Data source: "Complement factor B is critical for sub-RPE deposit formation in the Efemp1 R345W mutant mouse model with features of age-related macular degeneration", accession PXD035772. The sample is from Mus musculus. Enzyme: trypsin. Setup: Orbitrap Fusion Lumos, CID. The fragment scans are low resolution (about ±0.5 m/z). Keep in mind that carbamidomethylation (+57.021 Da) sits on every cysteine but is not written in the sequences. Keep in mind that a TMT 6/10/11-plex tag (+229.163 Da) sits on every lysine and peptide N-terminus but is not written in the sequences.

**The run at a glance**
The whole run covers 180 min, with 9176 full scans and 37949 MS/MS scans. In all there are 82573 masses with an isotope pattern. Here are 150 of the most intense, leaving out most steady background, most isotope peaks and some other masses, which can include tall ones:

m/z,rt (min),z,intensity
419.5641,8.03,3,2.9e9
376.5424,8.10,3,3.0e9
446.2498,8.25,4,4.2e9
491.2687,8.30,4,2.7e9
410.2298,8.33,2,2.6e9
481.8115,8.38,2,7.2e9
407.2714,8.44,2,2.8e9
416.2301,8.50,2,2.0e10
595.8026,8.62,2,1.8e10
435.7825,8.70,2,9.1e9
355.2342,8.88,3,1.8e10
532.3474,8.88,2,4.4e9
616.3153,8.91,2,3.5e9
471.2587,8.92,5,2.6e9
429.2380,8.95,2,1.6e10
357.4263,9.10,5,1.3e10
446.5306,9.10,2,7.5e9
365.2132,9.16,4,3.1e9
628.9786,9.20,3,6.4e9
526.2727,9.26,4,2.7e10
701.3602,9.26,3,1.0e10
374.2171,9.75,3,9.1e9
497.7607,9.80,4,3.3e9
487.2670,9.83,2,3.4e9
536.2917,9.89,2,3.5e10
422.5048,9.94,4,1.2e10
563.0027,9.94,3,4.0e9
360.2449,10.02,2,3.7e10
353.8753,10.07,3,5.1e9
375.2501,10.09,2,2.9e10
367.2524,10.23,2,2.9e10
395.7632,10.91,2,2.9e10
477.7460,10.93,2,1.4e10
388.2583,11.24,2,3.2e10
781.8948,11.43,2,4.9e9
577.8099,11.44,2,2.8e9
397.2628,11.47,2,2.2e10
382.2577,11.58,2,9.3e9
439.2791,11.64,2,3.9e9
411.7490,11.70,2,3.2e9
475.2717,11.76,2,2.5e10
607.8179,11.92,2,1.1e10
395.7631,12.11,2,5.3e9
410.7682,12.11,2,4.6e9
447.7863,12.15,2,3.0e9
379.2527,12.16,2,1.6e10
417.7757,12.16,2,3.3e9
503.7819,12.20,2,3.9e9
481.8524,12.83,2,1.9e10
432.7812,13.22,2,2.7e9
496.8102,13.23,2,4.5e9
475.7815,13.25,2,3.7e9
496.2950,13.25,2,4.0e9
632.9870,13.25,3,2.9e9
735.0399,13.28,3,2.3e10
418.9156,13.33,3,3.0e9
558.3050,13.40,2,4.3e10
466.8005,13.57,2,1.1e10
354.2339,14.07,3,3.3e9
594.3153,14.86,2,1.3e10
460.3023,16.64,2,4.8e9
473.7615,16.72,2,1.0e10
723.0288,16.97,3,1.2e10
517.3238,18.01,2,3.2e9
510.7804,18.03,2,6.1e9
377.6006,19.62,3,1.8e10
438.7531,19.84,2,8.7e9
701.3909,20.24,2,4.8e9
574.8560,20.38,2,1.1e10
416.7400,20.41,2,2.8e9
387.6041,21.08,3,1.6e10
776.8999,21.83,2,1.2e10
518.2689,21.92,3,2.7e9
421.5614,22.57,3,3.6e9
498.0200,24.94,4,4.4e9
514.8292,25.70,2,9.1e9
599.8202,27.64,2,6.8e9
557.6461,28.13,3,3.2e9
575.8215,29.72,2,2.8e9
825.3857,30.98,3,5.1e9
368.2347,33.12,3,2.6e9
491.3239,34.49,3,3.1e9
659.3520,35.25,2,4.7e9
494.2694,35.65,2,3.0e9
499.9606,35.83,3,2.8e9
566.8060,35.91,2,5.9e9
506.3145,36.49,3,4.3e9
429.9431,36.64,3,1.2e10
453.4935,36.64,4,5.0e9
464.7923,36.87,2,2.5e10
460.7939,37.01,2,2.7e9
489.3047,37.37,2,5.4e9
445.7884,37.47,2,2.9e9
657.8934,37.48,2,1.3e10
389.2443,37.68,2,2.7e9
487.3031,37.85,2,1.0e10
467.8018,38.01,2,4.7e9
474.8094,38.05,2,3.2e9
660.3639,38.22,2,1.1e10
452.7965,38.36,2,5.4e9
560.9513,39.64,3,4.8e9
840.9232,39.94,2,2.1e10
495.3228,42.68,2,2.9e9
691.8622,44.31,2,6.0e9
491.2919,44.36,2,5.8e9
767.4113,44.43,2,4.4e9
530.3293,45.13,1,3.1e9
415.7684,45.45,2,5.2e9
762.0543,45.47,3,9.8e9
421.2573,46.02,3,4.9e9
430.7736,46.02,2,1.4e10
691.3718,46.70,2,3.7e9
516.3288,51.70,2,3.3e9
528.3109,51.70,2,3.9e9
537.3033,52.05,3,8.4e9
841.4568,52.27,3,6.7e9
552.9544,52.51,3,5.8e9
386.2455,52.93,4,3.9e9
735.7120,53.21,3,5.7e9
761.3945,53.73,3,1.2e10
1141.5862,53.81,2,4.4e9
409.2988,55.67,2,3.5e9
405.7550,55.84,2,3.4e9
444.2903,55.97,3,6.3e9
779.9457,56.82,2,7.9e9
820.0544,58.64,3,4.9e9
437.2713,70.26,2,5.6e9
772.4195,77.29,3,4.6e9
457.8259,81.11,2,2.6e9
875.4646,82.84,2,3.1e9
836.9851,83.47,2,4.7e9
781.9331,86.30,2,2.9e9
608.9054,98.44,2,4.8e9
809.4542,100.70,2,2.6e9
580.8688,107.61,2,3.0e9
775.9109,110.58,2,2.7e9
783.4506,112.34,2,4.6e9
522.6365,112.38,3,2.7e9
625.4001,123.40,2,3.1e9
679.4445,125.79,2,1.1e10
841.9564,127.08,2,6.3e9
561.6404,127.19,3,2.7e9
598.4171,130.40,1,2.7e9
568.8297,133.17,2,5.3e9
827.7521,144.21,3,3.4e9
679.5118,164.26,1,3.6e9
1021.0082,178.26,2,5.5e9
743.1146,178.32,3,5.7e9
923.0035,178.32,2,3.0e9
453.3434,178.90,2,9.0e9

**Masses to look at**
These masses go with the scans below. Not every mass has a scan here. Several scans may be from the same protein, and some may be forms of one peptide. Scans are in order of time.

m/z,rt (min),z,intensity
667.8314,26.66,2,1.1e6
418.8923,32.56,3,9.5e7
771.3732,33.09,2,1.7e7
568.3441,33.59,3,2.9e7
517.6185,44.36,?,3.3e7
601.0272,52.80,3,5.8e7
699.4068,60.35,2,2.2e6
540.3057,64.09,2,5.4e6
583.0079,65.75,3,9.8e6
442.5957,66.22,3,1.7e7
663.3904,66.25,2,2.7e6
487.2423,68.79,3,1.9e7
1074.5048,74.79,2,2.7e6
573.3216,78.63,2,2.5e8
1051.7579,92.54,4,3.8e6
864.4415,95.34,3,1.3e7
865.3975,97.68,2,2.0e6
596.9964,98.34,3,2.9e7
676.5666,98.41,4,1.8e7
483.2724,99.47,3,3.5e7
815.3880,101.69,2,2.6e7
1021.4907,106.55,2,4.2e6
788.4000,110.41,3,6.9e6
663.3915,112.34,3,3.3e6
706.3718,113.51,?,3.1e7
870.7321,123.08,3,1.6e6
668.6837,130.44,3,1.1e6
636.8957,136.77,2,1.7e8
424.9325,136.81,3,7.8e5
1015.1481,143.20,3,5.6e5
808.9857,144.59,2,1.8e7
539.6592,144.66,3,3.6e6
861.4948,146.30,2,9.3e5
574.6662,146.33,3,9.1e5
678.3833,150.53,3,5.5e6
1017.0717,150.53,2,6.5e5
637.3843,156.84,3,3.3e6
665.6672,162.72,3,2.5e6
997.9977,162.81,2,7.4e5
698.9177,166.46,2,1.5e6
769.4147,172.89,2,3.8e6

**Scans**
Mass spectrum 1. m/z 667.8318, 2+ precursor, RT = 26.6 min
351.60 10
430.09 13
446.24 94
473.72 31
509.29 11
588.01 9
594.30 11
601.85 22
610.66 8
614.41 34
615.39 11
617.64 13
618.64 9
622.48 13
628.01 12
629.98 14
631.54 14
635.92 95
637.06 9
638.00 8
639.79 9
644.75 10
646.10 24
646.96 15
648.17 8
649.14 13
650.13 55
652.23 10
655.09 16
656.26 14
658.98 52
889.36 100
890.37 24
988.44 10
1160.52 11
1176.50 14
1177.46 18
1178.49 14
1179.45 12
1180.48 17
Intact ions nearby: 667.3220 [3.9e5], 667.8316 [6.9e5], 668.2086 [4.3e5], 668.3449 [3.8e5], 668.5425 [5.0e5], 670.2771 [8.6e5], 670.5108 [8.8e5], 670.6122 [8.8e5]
Rank 1: TDPGCVETAR
How sure: fairly confident, 90%
Source protein: GTPase IMAP family member 1 (Gimap1, P70224)
Fragment ions:
b2: 446.24
parent-H2O²⁺: 658.98
y8: 889.36
y8 iso1: 890.37
b7: 988.44
b9: 1160.52

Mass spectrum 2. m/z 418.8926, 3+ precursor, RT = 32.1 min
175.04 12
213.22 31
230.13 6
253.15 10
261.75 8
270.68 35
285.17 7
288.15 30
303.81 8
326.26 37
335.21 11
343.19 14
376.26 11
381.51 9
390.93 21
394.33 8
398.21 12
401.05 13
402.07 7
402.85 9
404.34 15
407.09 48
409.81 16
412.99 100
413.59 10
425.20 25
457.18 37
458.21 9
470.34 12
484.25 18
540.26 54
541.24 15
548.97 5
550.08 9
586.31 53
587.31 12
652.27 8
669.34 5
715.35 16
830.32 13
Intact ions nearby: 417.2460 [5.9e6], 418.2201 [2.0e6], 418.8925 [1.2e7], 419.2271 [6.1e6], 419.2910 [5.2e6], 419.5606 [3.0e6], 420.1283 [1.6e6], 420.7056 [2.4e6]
Rank 1: INEEDHLR
How sure: confident, 99%
Source protein: Creatine kinase B-type (Ckb, Q04447)
Fragment ions:
y1: 175.04
y3²⁺: 213.22
y4-H2O²⁺: 261.75
y4²⁺: 270.68
y2: 288.15
y5-H2O²⁺: 326.26
y5²⁺: 335.21
b1: 343.19
parent-H2O³⁺: 412.99
y3: 425.20
b2 or y7²⁺: 457.18
b6²⁺: 484.25
y4: 540.26
y4 iso1: 541.24
b3: 586.31
b3 iso1: 587.31
y5-NH3: 652.27
y5: 669.34
b4: 715.35
b5: 830.32

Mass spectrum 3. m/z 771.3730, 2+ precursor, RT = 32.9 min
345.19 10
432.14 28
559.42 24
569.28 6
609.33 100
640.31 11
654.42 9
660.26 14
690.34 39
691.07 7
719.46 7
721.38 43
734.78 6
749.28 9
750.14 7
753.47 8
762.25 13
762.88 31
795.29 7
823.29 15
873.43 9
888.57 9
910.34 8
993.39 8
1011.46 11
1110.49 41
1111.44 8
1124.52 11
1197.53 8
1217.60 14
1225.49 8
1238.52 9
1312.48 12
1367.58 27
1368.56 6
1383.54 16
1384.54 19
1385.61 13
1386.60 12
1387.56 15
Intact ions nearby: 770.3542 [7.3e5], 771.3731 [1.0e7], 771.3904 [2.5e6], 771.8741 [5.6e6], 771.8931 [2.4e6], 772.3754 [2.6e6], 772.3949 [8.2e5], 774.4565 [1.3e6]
Rank 1: SDNNYSTLNER
How sure: confident, 99%
Source protein: Isoform 2 of Catenin delta-1 (Ctnnd1, P30999-2)
Fragment ions:
b2: 432.14
b4: 660.26
y6: 719.46
parent-H2O²⁺: 762.25
a5: 795.29
b5: 823.29
b6: 910.34
b7-H2O: 993.39
b7: 1011.46
y9: 1110.49
y9 iso1: 1111.44
b8: 1124.52
y10: 1225.49
b9: 1238.52
b10: 1367.58
b10 iso1: 1368.56

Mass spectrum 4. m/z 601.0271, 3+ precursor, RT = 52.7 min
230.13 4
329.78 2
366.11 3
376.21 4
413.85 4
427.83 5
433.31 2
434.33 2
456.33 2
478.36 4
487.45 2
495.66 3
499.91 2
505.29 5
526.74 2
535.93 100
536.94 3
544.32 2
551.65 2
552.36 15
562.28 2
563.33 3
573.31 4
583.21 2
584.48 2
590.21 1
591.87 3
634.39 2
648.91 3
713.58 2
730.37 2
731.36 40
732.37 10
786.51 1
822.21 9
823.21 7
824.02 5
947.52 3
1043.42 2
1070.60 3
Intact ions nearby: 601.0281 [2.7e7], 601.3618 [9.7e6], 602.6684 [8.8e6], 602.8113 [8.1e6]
Rank 1: KAPVTDPEEK
How sure: confident, 99%
Source protein: Sister chromatid cohesion protein PDS5 homolog B (Pds5b, Q4VA53)
Fragment ions:
b2²⁺: 329.78
y4²⁺: 366.11
y1: 376.21
b4²⁺: 427.83
b5²⁺: 478.36
y2: 505.29
b6²⁺: 535.93
y8-H2O²⁺: 563.33
b7²⁺: 584.48
b8²⁺: 648.91
b9²⁺: 713.58
y4: 731.36
y4 iso1: 732.37
y6: 947.52
b6: 1070.60

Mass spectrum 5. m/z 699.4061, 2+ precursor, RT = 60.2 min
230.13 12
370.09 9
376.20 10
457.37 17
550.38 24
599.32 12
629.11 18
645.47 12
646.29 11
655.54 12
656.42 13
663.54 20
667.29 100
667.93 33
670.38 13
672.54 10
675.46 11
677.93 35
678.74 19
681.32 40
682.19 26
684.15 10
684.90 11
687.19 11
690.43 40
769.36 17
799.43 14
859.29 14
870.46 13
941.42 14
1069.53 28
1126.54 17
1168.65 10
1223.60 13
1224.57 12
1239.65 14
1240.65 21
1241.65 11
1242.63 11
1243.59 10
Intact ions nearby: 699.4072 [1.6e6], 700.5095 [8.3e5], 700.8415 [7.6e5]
Rank 1: VQAAGLGTQAPR
How sure: confident, 99%
Source protein: Glutamyl-tRNA(Gln) amidotransferase subunit C, mitochondrial (Gatc, Q8CBY0)
Fragment ions:
b2: 457.37
b4: 599.32
b5: 656.42
parent-H2O²⁺: 690.43
b6: 769.36
y8: 799.43
y9: 870.46
y10: 941.42
y11: 1069.53
b10: 1126.54
b11: 1223.60
b11 iso1: 1224.57

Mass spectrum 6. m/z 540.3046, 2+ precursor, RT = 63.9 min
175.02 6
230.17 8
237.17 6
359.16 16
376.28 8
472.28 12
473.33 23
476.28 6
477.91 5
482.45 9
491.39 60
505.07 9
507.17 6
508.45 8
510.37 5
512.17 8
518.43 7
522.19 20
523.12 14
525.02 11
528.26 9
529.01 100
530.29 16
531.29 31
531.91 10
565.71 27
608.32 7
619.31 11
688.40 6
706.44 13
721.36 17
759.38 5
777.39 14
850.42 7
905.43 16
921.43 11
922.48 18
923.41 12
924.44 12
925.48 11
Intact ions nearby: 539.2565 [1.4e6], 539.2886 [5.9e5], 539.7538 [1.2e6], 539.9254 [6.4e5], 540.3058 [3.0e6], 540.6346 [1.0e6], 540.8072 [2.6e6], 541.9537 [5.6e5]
Rank 1: EIFSAQR
How sure: confident, 99%
Source protein: Collagen alpha-6(VI) chain (Col6a6, Q8C6K9)
Fragment ions:
y1: 175.02
b1: 359.16
b2: 472.28
parent-H2O²⁺: 531.29
y5: 608.32
b3: 619.31
b4-H2O: 688.40
b4: 706.44
y6: 721.36
b5-H2O: 759.38
b5: 777.39
b6: 905.43

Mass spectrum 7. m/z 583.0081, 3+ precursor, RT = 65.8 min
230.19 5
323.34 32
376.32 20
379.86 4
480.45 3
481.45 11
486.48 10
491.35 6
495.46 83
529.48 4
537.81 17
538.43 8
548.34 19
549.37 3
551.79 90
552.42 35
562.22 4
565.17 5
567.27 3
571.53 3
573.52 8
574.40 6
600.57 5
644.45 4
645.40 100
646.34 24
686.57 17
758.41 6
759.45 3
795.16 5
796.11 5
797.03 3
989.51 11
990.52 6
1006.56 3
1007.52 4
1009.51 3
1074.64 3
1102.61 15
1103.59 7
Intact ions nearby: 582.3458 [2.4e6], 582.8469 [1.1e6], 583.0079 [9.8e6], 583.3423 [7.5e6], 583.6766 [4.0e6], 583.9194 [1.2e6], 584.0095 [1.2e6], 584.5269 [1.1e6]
Rank 1: RSSTLSQLPGDK
How sure: fairly confident, 90%
Source protein: C-Jun-amino-terminal kinase-interacting protein 4 (Spag9, Q58A65)
Fragment ions:
y4²⁺: 323.34
y1: 376.32
y5²⁺: 379.86
b7-H2O²⁺: 486.48
y2: 491.35
b7²⁺: 495.46
y3: 548.34
y3 iso1: 549.37
b8²⁺: 551.79
b9²⁺: 600.57
b4-NH3: 644.45
y4: 645.40
y4 iso1: 646.34
b11²⁺: 686.57
y5: 758.41
y5 iso1: 759.45
b7: 989.51
b7 iso1: 990.52
b8: 1102.61
b8 iso1: 1103.59

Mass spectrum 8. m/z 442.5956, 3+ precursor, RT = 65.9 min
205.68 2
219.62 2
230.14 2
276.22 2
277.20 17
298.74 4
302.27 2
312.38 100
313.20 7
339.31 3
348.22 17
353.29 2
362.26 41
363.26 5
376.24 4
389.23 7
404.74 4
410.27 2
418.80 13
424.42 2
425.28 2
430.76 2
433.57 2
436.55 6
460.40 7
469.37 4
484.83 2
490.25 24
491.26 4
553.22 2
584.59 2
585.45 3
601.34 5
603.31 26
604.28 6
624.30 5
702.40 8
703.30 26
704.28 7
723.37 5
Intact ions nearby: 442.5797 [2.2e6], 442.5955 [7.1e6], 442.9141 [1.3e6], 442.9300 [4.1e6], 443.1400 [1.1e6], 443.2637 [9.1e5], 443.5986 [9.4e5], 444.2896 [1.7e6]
Rank 1: AHDAVLTLTR
How sure: confident, 99%
Source protein: Retinal guanylyl cyclase 1 (Gucy2e, P52785)
Fragment ions:
b2²⁺: 219.62
y2: 276.22
b3²⁺: 277.20
y5²⁺: 302.27
b4²⁺: 312.38
b5²⁺: 362.26
y3: 389.23
b6²⁺: 418.80
b7²⁺: 469.37
y4: 490.25
y4 iso1: 491.26
b3: 553.22
y5: 603.31
y5 iso1: 604.28
b4: 624.30
y6: 702.40
b5: 723.37

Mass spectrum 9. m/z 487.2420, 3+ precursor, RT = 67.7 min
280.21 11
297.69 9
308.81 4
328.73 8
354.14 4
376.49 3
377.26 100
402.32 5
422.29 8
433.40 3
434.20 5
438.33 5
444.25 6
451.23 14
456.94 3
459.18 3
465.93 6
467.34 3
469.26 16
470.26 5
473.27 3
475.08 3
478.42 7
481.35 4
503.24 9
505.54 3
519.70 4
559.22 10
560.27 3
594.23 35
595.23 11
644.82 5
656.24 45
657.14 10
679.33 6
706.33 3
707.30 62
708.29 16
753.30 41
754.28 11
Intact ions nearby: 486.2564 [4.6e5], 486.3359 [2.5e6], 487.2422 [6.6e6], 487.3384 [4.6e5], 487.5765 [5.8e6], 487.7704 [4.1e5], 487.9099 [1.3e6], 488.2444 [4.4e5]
Rank 1: GFCLPPHCSR
How sure: confident, 99%
Source protein: Creatine kinase B-type (Ckb, Q04447)
Fragment ions:
y4²⁺: 280.21
b3²⁺: 297.69
y5²⁺: 328.73
y6²⁺: 377.26
y3: 422.29
b2: 434.20
b6²⁺: 451.23
b7²⁺: 519.70
y4: 559.22
y4 iso1: 560.27
b3: 594.23
b3 iso1: 595.23
y5: 656.24
y5 iso1: 657.14
a4: 679.33
b4: 707.30
b4 iso1: 708.29
y6: 753.30
y6 iso1: 754.28

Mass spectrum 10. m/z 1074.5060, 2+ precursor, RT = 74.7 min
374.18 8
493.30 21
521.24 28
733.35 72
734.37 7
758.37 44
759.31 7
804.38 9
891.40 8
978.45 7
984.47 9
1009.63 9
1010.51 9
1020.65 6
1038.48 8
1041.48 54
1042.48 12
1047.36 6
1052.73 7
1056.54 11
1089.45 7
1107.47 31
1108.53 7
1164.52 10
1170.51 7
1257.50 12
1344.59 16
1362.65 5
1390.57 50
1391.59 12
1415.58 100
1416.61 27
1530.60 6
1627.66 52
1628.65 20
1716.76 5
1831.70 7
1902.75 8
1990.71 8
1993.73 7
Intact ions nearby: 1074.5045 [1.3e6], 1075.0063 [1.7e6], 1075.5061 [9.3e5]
Rank 1: SGFPDASSEGPEPTQGEAR
How sure: confident, 99%
Source protein: Caveolae-associated protein 1 (Cavin1, O54724)
Fragment ions:
b2: 374.18
a3: 493.30
b3: 521.24
b5: 733.35
b5 iso1: 734.37
y7: 758.37
y7 iso1: 759.31
b6: 804.38
b7: 891.40
b8: 978.45
y9: 984.47
y10: 1041.48
y10 iso1: 1042.48
b9-H2O: 1089.45
b9: 1107.47
b9 iso1: 1108.53
b10: 1164.52
y11: 1170.51
y12: 1257.50
y13: 1344.59
a12: 1362.65
b12: 1390.57
b12 iso1: 1391.59
y14: 1415.58
y14 iso1: 1416.61
y15: 1530.60
y16: 1627.66
y16 iso1: 1628.65
b15: 1716.76
y18: 1831.70
b17: 1902.75

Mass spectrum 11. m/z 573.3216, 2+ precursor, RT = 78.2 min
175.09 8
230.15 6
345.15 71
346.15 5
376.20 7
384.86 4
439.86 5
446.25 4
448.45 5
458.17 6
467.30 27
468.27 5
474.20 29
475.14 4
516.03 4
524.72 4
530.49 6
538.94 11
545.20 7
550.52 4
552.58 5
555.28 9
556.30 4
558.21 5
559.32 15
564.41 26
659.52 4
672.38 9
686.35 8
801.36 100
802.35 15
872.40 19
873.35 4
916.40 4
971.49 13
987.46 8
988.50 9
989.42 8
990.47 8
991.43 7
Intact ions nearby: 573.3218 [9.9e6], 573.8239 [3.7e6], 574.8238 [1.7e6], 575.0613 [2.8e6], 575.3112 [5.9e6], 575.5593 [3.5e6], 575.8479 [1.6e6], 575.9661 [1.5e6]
Rank 1: DEVIDAVR
How sure: leaning, 70%
Source protein: Collagen alpha-1(XIV) chain (Col14a1, Q80X19), if the peptide is right
Fragment ions:
y1: 175.09
y3 or b1: 345.15
a2: 446.25
b2: 474.20
b2 iso1: 475.14
a3: 545.20
b3-H2O or y5-H2O: 555.28
parent-H2O²⁺: 564.41
y6: 672.38
b4: 686.35
y7: 801.36
y7 iso1: 802.35
b6: 872.40
b6 iso1: 873.35
b7: 971.49

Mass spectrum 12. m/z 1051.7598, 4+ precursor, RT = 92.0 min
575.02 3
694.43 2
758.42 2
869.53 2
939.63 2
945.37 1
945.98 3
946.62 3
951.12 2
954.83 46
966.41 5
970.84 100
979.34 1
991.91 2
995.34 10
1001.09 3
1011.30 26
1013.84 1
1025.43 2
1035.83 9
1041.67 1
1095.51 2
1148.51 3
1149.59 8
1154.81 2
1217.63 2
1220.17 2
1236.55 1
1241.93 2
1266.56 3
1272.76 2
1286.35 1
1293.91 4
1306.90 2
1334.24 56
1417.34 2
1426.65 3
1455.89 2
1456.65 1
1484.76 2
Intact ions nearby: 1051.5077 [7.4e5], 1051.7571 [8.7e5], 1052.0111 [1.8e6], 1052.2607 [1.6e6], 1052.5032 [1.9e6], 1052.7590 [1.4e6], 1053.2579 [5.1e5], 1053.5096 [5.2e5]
Rank 1: LHREFHHGPDPTDTAPGEQDQDVASSPPESSFQK isolated at M+2
How sure: doubtful, 35%
Other candidates: LHREFHHGPDPTDTAPGEQDQDVASSPPESSFQ[Deamidated]K isolated at M+1 [doubtful, 15%]
Deamidation and a 13C precursor both add about 1 Da.
Source protein: Endoplasmic reticulum resident protein 44 (Erp44, Q9D1Q6), if the peptide is right
Fragment ions (top candidate):
y8²⁺: 575.02
y6: 954.83
b15²⁺: 970.84
y32³⁺: 1241.93
b10: 1455.89

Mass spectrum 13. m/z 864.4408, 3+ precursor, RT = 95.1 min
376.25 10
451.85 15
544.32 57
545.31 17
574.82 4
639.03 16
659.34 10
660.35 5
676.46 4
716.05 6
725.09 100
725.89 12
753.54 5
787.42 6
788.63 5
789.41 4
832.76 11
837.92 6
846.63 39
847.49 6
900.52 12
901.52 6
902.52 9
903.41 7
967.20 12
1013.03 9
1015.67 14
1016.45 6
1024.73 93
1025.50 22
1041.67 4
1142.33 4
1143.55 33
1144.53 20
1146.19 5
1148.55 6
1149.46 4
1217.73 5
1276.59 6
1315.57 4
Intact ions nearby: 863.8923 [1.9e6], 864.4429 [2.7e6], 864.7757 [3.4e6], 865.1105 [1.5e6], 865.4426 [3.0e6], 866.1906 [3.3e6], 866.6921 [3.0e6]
Rank 1: ARENSDFVQGN[Deamidated]GADLQDPAK
How sure: confident, 98%
Source protein: Isoform C of Fibulin-1 (Fbln1, Q08879-2) (or a close relative)
Fragment ions:
y1: 376.25
b6²⁺: 451.85
y3: 544.32
y3 iso1: 545.31
b8²⁺: 574.82
b9²⁺: 639.03
y4: 659.34
y4 iso1: 660.35
b11²⁺: 725.09
b12²⁺: 753.54
b14²⁺: 846.63
y6: 900.52
y6 iso1: 901.52
b6: 902.52
b16²⁺: 967.20
y7 or b17-H2O²⁺: 1015.67
b17²⁺: 1024.73
y9: 1143.55
y9 iso1: 1144.53
y19²⁺: 1146.19
b8: 1148.55
b8 iso1: 1149.46
b9: 1276.59

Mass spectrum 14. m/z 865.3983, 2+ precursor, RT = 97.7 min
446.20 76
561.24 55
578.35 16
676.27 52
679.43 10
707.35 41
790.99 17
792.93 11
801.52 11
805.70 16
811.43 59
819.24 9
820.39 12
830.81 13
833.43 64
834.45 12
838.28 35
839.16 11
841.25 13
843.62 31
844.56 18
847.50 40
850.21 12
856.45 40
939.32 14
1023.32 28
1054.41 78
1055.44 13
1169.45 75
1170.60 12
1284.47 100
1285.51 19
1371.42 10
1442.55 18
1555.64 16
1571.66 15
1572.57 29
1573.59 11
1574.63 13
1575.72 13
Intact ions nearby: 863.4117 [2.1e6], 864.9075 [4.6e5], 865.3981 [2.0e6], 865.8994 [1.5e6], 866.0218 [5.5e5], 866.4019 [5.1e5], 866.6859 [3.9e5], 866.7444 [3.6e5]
Rank 1: GGSFEMTDDDSAIR
How sure: confident, 99%
Source protein: ATP-dependent RNA helicase DHX30 (Dhx30, Q99PU8)
Fragment ions:
y4: 446.20
y5: 561.24
b4: 578.35
y6: 676.27
b5: 707.35
b6-H2O: 820.39
b6: 838.28
b6 iso1: 839.16
parent-H2O²⁺: 856.45
b7: 939.32
y9: 1023.32
b8: 1054.41
b8 iso1: 1055.44
b9: 1169.45
b9 iso1: 1170.60
b10: 1284.47
b10 iso1: 1285.51
b11: 1371.42
b12: 1442.55
b13: 1555.64

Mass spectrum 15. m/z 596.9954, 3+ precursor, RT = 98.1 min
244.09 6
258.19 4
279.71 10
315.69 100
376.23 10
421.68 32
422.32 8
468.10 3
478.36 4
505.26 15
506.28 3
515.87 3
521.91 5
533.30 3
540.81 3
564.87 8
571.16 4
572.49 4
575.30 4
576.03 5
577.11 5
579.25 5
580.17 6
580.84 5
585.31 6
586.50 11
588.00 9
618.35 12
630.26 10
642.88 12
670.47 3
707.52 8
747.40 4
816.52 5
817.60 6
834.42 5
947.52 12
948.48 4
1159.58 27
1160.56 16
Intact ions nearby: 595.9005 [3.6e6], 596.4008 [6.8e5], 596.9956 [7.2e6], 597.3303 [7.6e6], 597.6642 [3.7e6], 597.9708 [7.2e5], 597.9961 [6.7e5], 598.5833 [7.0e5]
Rank 1: REDPDLSELEK
How sure: confident, 99%
Source protein: Sister chromatid cohesion protein PDS5 homolog B (Pds5b, Q4VA53)
Fragment ions:
b2²⁺: 258.19
b3²⁺: 315.69
y1: 376.23
b5²⁺: 421.68
b6²⁺: 478.36
y2: 505.26
y2 iso1: 506.28
b7²⁺: 521.91
b8²⁺: 586.50
y3: 618.35
b3: 630.26
b9²⁺: 642.88
b10²⁺: 707.52
y4: 747.40
y5: 834.42
y6: 947.52
y6 iso1: 948.48
y8: 1159.58
y8 iso1: 1160.56

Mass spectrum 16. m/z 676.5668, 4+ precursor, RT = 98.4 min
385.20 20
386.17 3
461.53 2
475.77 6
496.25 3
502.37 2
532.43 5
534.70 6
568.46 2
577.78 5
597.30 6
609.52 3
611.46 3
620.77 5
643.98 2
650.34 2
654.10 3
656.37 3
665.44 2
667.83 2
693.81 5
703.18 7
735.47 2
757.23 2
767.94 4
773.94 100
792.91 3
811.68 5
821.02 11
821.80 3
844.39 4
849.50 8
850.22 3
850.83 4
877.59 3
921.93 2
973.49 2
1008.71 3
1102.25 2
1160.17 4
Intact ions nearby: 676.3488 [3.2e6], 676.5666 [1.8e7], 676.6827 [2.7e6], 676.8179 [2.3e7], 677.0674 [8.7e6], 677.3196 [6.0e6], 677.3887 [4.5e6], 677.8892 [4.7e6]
Rank 1: DRCCELPGLRDEESCPDLPR
How sure: confident, 99%
Source protein: Collagen alpha-1(XIV) chain (Col14a1, Q80X19)
Fragment ions:
y3: 385.20
y3 iso1: 386.17
y5: 597.30
y6: 757.23
b17³⁺: 773.94
y14²⁺: 821.02
y7: 844.39
y15²⁺: 877.59
y8: 973.49
b17²⁺: 1160.17

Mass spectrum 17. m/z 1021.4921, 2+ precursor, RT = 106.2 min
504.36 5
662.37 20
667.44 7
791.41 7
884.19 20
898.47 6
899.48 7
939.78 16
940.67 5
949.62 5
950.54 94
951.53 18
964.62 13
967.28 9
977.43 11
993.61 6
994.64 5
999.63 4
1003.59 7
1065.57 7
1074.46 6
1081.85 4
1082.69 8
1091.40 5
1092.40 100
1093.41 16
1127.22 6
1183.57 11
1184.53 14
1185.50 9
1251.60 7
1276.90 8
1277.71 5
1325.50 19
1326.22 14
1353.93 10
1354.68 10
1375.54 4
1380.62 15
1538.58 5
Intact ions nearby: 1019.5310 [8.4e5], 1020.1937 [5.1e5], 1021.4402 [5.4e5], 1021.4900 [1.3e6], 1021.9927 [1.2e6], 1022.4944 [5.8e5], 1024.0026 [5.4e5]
Rank 1: STEDEGEDPWYQK
How sure: confident, 99%
Source protein: Retinoschisin (Rs1, Q9Z1L4)
Fragment ions:
y2: 504.36
b4: 662.37
y3: 667.44
b5: 791.41
y5: 950.54
y5 iso1: 951.53
b7: 977.43
y6: 1065.57
b8-H2O: 1074.46
b8: 1092.40
b8 iso1: 1093.41
y8: 1251.60
b10: 1375.54
y9: 1380.62
b11: 1538.58

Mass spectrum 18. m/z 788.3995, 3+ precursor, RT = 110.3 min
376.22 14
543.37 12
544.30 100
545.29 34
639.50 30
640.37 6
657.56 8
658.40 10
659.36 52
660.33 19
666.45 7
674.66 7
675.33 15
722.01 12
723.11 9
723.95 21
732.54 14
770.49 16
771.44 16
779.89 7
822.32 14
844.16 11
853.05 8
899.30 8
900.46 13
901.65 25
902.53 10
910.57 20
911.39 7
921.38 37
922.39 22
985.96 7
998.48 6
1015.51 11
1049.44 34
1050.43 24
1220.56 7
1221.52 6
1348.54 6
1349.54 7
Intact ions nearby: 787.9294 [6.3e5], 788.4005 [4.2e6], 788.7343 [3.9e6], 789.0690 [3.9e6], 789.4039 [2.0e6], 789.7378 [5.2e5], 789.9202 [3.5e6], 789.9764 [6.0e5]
Compared with scan 13, this peptide measures about 228.12 Da lighter. Shared peaks include that scan's y1, y3, y4 and y6. Shifted by that mass, divided by the ion's charge: that scan's b12²⁺ to 639.50 (b10²⁺ here), b14²⁺ to 732.54 (b12²⁺ here), b16²⁺ to 853.05 (b14²⁺ here), b17²⁺ to 910.57 (b15²⁺ here).
Rank 1: ENSDFVQGNGADLQDPAK
How sure: confident, 99%
Source protein: Isoform C of Fibulin-1 (Fbln1, Q08879-2) (or a close relative)
Fragment ions:
y1: 376.22
y3: 544.30
y3 iso1: 545.29
b10²⁺: 639.50
y4: 659.36
y4 iso1: 660.33
b11²⁺: 674.66
b4: 675.33
y12²⁺: 722.01
b12²⁺: 732.54
b13-H2O²⁺: 779.89
b5: 822.32
b14²⁺: 853.05
y6: 900.46
b15²⁺: 910.57
b6: 921.38
b6 iso1: 922.39
y7-NH3: 998.48
y7: 1015.51
b7: 1049.44
b7 iso1: 1050.43
b9: 1220.56
b9 iso1: 1221.52
b11: 1348.54
b11 iso1: 1349.54

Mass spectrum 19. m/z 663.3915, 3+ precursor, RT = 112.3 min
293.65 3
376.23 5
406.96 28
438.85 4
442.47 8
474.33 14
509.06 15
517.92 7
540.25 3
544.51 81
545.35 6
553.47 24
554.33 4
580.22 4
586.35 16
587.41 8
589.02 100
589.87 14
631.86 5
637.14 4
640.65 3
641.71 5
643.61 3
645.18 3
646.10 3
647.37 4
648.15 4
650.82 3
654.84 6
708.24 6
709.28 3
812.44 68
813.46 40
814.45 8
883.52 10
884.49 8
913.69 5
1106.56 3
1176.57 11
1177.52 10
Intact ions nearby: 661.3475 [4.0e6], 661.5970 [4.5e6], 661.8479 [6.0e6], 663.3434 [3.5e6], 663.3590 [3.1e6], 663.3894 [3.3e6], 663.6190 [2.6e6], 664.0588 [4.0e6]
Rank 1: PAAAPAPAASAAPEPLK
How sure: fairly confident, 90%
Source protein: Myosin light chain 4 (Myl4, P09541)
Fragment ions:
y3²⁺: 293.65
y1: 376.23
y5²⁺: 406.96
b8²⁺: 438.85
y6²⁺: 442.47
b9²⁺: 474.33
b10²⁺: 517.92
b4: 540.25
b11-H2O²⁺: 544.51
b11²⁺: 553.47
y3: 586.35
y3 iso1: 587.41
b12²⁺: 589.02
y11-H2O²⁺: 631.86
b6: 708.24
b6 iso1: 709.28
y5: 812.44
y5 iso1: 813.46
y6: 883.52
b12: 1176.57
b12 iso1: 1177.52

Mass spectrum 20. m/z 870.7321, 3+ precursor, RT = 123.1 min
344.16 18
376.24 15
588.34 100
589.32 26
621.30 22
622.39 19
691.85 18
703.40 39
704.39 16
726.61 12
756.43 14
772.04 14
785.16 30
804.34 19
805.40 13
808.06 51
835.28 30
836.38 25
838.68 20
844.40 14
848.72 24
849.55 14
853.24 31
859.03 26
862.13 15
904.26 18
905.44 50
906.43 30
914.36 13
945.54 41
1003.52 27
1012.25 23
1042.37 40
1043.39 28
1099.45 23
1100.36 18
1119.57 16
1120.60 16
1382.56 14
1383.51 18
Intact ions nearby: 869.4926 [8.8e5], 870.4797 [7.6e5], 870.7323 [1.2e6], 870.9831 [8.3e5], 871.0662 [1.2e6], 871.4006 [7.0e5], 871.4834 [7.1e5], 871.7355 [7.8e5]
Rank 1: NPDNDEQGPWCYTTDPDK
How sure: confident, 99%
Source protein: Plasminogen (Plg, P20918)
Fragment ions:
b1: 344.16
y1: 376.24
y3: 588.34
y3 iso1: 589.32
b10²⁺: 691.85
y4: 703.40
y4 iso1: 704.39
y10²⁺: 756.43
b11²⁺: 772.04
y11²⁺ or b5: 785.16
y5: 804.34
b12-H2O²⁺: 844.40
y12²⁺: 848.72
b12²⁺: 853.24
b13²⁺ or y13-H2O²⁺: 904.26
y6: 905.44
y6 iso1: 906.43
b6: 914.36
b14-H2O²⁺: 945.54
b15²⁺: 1012.25
b7: 1042.37
b7 iso1: 1043.39
b8: 1099.45
b8 iso1: 1100.36
b10: 1382.56

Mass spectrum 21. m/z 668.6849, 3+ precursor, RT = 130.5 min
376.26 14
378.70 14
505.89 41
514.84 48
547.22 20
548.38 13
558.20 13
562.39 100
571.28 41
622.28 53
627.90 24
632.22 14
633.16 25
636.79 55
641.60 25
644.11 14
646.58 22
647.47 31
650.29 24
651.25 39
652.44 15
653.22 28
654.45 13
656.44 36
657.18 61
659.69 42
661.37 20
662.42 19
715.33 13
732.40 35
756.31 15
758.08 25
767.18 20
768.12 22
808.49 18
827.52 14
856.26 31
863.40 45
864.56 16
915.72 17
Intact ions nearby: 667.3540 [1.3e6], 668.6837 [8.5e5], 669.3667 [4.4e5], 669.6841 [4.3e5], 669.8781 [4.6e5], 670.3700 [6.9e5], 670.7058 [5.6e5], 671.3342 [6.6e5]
Rank 1: VSPQDANSLMANGTLTR
How sure: fairly confident, 90%
Source protein: Isoform 2 of Catenin delta-1 (Ctnnd1, P30999-2) (or a close relative)
Fragment ions:
b8-H2O²⁺: 505.89
b8²⁺: 514.84
y5: 547.22
b9-H2O²⁺: 562.39
b9²⁺: 571.28
b10-H2O²⁺: 627.90
b10²⁺: 636.79
y6: 661.37
y7-NH3: 715.33
y7: 732.40
b5: 756.31
b13²⁺: 758.08
b14²⁺: 808.49
b6: 827.52
y8: 863.40
y8 iso1: 864.56
b16²⁺: 915.72

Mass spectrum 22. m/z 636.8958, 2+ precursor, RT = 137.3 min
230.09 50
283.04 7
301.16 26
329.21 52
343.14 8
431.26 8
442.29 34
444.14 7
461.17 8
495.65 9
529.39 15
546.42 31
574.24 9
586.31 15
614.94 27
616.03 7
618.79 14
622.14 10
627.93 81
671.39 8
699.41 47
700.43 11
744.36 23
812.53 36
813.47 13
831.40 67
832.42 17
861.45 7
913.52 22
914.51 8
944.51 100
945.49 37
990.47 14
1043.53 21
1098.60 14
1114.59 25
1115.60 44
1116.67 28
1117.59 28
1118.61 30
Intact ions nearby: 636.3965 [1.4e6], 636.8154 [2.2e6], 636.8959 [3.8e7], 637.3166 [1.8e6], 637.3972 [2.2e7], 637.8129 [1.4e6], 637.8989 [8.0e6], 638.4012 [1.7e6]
Rank 1: VISGILTQGR
How sure: confident, 99%
Source protein: Retinoschisin (Rs1, Q9Z1L4)
Fragment ions:
a1: 301.16
b1: 329.21
y3-NH3: 343.14
b2: 442.29
y4-NH3: 444.14
y4: 461.17
b3: 529.39
y5: 574.24
b4: 586.31
parent-H2O²⁺: 627.93
a5: 671.39
b5: 699.41
b5 iso1: 700.43
y7: 744.36
b6: 812.53
b6 iso1: 813.47
y8: 831.40
y8 iso1: 832.42
b7: 913.52
b7 iso1: 914.51
y9: 944.51
y9 iso1: 945.49
b9: 1098.60

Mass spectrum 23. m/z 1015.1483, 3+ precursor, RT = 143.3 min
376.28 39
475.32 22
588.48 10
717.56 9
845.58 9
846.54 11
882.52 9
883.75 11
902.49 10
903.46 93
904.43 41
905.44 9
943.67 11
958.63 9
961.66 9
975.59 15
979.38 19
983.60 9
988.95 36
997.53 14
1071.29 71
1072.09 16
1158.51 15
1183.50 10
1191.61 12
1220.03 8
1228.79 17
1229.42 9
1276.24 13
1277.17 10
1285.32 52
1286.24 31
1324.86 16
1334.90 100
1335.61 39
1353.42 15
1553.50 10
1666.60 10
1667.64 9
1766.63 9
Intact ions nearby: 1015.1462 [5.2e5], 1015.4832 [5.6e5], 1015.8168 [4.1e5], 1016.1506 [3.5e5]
Rank 1: PSDCTLPSAQCNEYSEEEELVK
How sure: confident, 99%
Source protein: ATP-dependent RNA helicase DHX30 (Dhx30, Q99PU8)
Fragment ions:
y1: 376.28
y2: 475.32
y3: 588.48
y4: 717.56
b13²⁺: 845.58
y5: 846.54
b6: 903.46
b6 iso1: 904.43
y13²⁺: 943.67
b15-H2O²⁺: 961.66
y6: 975.59
y14²⁺: 979.38
y16²⁺: 1071.29
b9: 1158.51
y8: 1191.61
b19²⁺: 1228.79
b20-H2O²⁺: 1276.24
b20²⁺: 1285.32
b21²⁺: 1334.90

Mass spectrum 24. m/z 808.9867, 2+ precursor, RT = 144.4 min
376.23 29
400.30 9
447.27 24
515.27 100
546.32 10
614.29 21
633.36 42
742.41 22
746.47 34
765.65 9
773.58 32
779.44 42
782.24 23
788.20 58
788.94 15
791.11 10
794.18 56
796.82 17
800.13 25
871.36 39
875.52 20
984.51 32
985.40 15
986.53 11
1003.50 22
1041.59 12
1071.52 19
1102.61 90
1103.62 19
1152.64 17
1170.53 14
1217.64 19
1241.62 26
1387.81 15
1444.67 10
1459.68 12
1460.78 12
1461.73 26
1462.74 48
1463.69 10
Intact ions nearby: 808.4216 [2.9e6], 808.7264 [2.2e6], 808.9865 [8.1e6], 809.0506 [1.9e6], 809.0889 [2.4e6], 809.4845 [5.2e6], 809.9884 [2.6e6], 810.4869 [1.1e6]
Rank 1: GLDVQEISVAK
How sure: confident, 99%
Source protein: Plasminogen (Plg, P20918)
Fragment ions:
y1: 376.23
b2: 400.30
y2: 447.27
b3: 515.27
y3: 546.32
b4: 614.29
y4: 633.36
b5: 742.41
y5: 746.47
parent-H2O²⁺: 800.13
b6: 871.36
y6: 875.52
b7: 984.51
b7 iso1: 985.40
y7: 1003.50
b8: 1071.52
y8: 1102.61
y8 iso1: 1103.62
b9-H2O: 1152.64
b9: 1170.53
y9: 1217.64
b10: 1241.62

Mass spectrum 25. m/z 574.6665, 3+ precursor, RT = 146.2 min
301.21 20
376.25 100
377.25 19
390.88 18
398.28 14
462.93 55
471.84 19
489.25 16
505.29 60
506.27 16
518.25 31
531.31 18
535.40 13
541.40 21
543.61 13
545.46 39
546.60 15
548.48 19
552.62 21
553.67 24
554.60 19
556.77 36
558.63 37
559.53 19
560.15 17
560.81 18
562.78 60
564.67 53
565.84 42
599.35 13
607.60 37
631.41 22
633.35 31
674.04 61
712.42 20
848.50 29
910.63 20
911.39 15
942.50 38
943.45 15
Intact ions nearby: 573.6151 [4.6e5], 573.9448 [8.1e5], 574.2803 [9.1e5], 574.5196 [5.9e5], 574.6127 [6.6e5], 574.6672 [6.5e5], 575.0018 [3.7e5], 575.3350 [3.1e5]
Rank 1: QQILTEFQEK
How sure: confident, 99%
Source protein: Serine protease inhibitor A3N (Serpina3n, Q91WP6)
Fragment ions:
y1: 376.25
y1 iso1: 377.25
y4²⁺: 390.88
b5-H2O²⁺: 398.28
b6-H2O²⁺: 462.93
b6²⁺: 471.84
y2: 505.29
y2 iso1: 506.27
b7²⁺: 545.46
y7²⁺: 562.78
b3: 599.35
y3: 633.35
b9²⁺: 674.04
b4: 712.42
b6: 942.50
b6 iso1: 943.45

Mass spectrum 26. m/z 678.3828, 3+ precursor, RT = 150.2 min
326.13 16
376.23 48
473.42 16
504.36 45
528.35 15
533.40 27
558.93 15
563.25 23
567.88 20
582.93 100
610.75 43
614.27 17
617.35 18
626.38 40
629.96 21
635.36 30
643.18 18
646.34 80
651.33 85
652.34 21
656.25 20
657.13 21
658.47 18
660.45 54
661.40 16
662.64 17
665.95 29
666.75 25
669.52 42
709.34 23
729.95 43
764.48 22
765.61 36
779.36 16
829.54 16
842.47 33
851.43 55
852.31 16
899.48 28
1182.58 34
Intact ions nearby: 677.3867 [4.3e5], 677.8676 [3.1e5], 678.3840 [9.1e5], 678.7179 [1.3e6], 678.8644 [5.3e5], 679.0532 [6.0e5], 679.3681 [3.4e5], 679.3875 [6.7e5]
Rank 1: LQELEGPSVSIM[Oxidation]QK
How sure: confident, 99%
Source protein: Collagen alpha-1(XIV) chain (Col14a1, Q80X19)
Fragment ions:
y3²⁺: 326.13
y1: 376.23
y2: 504.36
b8-H2O²⁺: 533.40
y8-H2O²⁺: 558.93
y8²⁺: 567.88
b9-H2O²⁺: 582.93
b10-H2O²⁺: 626.38
b10²⁺: 635.36
y3: 651.33
y3 iso1: 652.34
y4: 764.48
b12²⁺: 765.61
b13²⁺: 829.54
b5: 842.47
y5: 851.43
y5 iso1: 852.31
b6: 899.48
b9: 1182.58

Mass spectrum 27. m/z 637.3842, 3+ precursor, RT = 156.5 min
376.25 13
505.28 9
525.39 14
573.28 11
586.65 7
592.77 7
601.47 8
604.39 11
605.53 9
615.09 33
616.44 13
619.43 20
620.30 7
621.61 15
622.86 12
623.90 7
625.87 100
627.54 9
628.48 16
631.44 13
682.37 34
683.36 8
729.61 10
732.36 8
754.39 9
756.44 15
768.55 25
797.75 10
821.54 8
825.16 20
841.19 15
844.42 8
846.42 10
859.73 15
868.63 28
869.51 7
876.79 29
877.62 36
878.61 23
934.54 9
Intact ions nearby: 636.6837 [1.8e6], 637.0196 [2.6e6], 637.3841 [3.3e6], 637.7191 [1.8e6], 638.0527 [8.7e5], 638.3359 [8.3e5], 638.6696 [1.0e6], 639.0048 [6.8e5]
Rank 1: SSTVQNLLRPPIISR
How sure: confident, 99%
Source protein: Retinoschisin (Rs1, Q9Z1L4)
Fragment ions:
a2: 376.25
b3: 505.28
b4: 604.39
b9²⁺: 615.09
parent-H2O³⁺: 631.44
y6: 682.37
y6 iso1: 683.36
b5: 732.36
y13²⁺: 754.39
b12²⁺: 768.55
y14²⁺: 797.75
y7-NH3: 821.54
b13²⁺: 825.16
b6: 846.42
b14-H2O²⁺: 859.73
b14²⁺: 868.63

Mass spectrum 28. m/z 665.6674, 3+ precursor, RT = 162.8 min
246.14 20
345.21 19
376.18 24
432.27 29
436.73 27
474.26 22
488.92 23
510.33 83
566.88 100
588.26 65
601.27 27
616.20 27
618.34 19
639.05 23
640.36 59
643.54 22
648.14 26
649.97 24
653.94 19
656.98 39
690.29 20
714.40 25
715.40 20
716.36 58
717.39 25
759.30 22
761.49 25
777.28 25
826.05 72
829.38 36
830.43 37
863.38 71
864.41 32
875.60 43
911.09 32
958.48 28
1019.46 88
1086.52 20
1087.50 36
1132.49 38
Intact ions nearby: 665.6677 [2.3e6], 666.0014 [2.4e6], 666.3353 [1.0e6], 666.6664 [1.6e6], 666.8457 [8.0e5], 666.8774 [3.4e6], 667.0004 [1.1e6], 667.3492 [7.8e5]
Rank 1: DDTESLEIFQNEVAR
How sure: confident, 99%
Source protein: Endoplasmic reticulum resident protein 44 (Erp44, Q9D1Q6)
Fragment ions:
y2: 246.14
y3 or b1: 345.21
y7²⁺ or a2: 432.27
y4: 474.26
y8²⁺: 488.92
b7²⁺: 510.33
b8²⁺: 566.88
y5: 588.26
y10-NH3²⁺ or y10-H2O²⁺: 601.27
b9²⁺: 640.36
b4: 690.29
y6: 716.36
y6 iso1: 717.39
b5-H2O or y13-H2O²⁺: 759.30
b11²⁺: 761.49
b5: 777.28
y14²⁺ or b12²⁺: 826.05
y7: 863.38
y7 iso1: 864.41
b13²⁺: 875.60
b14²⁺: 911.09
y8-H2O: 958.48
b7: 1019.46
b8: 1132.49

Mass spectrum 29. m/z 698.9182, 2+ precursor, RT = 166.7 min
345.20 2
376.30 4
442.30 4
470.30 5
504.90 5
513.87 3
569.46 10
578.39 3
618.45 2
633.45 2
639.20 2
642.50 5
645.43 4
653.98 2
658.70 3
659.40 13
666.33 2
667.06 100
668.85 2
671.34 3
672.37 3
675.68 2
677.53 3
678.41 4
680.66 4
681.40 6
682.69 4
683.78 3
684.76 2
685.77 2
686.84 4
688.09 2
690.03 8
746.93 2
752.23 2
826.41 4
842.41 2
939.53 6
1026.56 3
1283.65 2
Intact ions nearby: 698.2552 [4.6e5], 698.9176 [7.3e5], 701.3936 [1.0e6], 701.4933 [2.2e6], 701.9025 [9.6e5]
Rank 1: DFM[Oxidation]IGLVK
How sure: fairly confident, 90%
Source protein: Collagen alpha-6(VI) chain (Col6a6, Q8C6K9)
Fragment ions:
b1: 345.20
y1: 376.30
b3: 639.20
y4: 645.43
parent-H2O²⁺: 690.03
b4: 752.23

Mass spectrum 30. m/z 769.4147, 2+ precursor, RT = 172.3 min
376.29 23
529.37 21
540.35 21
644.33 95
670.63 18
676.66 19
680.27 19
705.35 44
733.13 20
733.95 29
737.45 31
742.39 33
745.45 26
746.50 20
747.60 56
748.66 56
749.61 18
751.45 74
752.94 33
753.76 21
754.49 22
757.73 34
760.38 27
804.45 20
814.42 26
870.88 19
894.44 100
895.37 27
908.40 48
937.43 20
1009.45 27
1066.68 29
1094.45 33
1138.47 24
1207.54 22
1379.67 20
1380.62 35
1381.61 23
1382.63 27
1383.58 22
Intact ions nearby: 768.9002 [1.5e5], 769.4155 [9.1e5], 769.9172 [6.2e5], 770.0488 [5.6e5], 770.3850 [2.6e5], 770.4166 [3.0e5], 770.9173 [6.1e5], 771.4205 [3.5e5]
Rank 1: GIEDTYWLVGR
How sure: confident, 99%
Source protein: Retinal guanylyl cyclase 1 (Gucy2e, P52785)
Fragment ions:
b3: 529.37
b4: 644.33
b5: 745.45
parent-H2O²⁺: 760.38
y7: 894.44
y7 iso1: 895.37
b6: 908.40
y8: 1009.45
b7: 1094.45
y9: 1138.47
b8: 1207.54

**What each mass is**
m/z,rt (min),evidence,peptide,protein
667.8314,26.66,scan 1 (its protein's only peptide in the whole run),TDPGCVETAR,Gimap1 (rests on one peptide)
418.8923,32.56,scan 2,INEEDHLR,Ckb
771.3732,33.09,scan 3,SDNNYSTLNER,Ctnnd1
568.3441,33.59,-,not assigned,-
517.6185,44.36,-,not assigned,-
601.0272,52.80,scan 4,KAPVTDPEEK,Pds5b
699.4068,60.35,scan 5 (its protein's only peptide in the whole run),VQAAGLGTQAPR,Gatc (rests on one peptide)
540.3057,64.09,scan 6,EIFSAQR,Col6a6
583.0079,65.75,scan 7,RSSTLSQLPGDK,Spag9
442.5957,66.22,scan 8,AHDAVLTLTR,Gucy2e
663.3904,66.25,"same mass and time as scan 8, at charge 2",AHDAVLTLTR,Gucy2e
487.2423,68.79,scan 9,GFCLPPHCSR,Ckb
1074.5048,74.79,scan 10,SGFPDASSEGPEPTQGEAR,Cavin1
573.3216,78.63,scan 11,DEVIDAVR (uncertain),"Col14a1, if the peptide is right"
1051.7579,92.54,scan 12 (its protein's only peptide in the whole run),LHREFHHGPDPTDTAPGEQDQDVASSPPESSFQK isolated at M+2 (only a guess),"Erp44, if the peptide is right (rests on one peptide)"
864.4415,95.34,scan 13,ARENSDFVQGN[Deamidated]GADLQDPAK,Fbln1 (or a close relative)
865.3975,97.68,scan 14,GGSFEMTDDDSAIR,Dhx30
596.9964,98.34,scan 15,REDPDLSELEK,Pds5b
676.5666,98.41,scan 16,DRCCELPGLRDEESCPDLPR,Col14a1
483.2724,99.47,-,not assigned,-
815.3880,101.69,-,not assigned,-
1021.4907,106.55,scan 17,STEDEGEDPWYQK,Rs1
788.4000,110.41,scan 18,ENSDFVQGNGADLQDPAK,Fbln1 (or a close relative)
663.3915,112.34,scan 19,PAAAPAPAASAAPEPLK,Myl4
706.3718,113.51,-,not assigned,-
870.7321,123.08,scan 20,NPDNDEQGPWCYTTDPDK,Plg
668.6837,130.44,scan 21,VSPQDANSLMANGTLTR,Ctnnd1 (or a close relative)
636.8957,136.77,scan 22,VISGILTQGR,Rs1
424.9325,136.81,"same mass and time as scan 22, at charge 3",VISGILTQGR,Rs1
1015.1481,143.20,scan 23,PSDCTLPSAQCNEYSEEEELVK,Dhx30
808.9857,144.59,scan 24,GLDVQEISVAK,Plg
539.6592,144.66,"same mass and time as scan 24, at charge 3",GLDVQEISVAK,Plg
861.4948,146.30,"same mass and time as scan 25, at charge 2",QQILTEFQEK,Serpina3n
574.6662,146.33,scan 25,QQILTEFQEK,Serpina3n
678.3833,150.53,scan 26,LQELEGPSVSIM[Oxidation]QK,Col14a1
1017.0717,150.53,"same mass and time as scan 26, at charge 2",LQELEGPSVSIM[Oxidation]QK,Col14a1
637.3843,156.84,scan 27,SSTVQNLLRPPIISR,Rs1
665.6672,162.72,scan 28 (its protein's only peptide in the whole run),DDTESLEIFQNEVAR,Erp44 (rests on one peptide)
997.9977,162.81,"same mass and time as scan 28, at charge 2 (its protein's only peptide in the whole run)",DDTESLEIFQNEVAR,Erp44 (rests on one peptide)
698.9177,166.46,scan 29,DFM[Oxidation]IGLVK,Col6a6
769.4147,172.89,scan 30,GIEDTYWLVGR,Gucy2e

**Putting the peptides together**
- Scans 2 and 9: 2 peptides of Creatine kinase B-type (Ckb, Q04447). These scans cover residues 139-148 and 229-236 of its 381 residues.
- Scans 3 and 21: 2 peptides of Isoform 2 of Catenin delta-1 (Ctnnd1, P30999-2). These scans cover residues 46-62 and 873-883 of its 911 residues. 1 of the peptides could also come from a close relative.
- Scans 4 and 15: 2 peptides of Sister chromatid cohesion protein PDS5 homolog B (Pds5b, Q4VA53). These scans cover residues 1201-1211 and 1217-1226 of its 1446 residues.
- Scans 6 and 29: 2 peptides of Collagen alpha-6(VI) chain (Col6a6, Q8C6K9). These scans cover residues 317-323 and 829-836 of its 2265 residues.
- Scans 8 and 30: 2 peptides of Retinal guanylyl cyclase 1 (Gucy2e, P52785). These scans cover residues 307-316 and 1052-1062 of its 1108 residues.
- Scans 13 and 18: 2 peptides of Isoform C of Fibulin-1 (Fbln1, Q08879-2). These scans cover residues 147-166 of its 685 residues. Each could also come from a close relative.
- Scans 14 and 23: 2 peptides of ATP-dependent RNA helicase DHX30 (Dhx30, Q99PU8). These scans cover residues 247-260 and 1018-1039 of its 1217 residues.
- Scans 16 and 26: 2 peptides of Collagen alpha-1(XIV) chain (Col14a1, Q80X19). These scans cover residues 992-1005 and 1431-1450 of its 1797 residues. Scan 11 may belong here too.
- Scans 17, 22 and 27: 3 peptides of Retinoschisin (Rs1, Q9Z1L4). These scans cover residues 24-36, 132-141 and 183-197 of its 224 residues.
- Scans 20 and 24: 2 peptides of Plasminogen (Plg, P20918). These scans cover residues 154-171 and 648-658 of its 812 residues.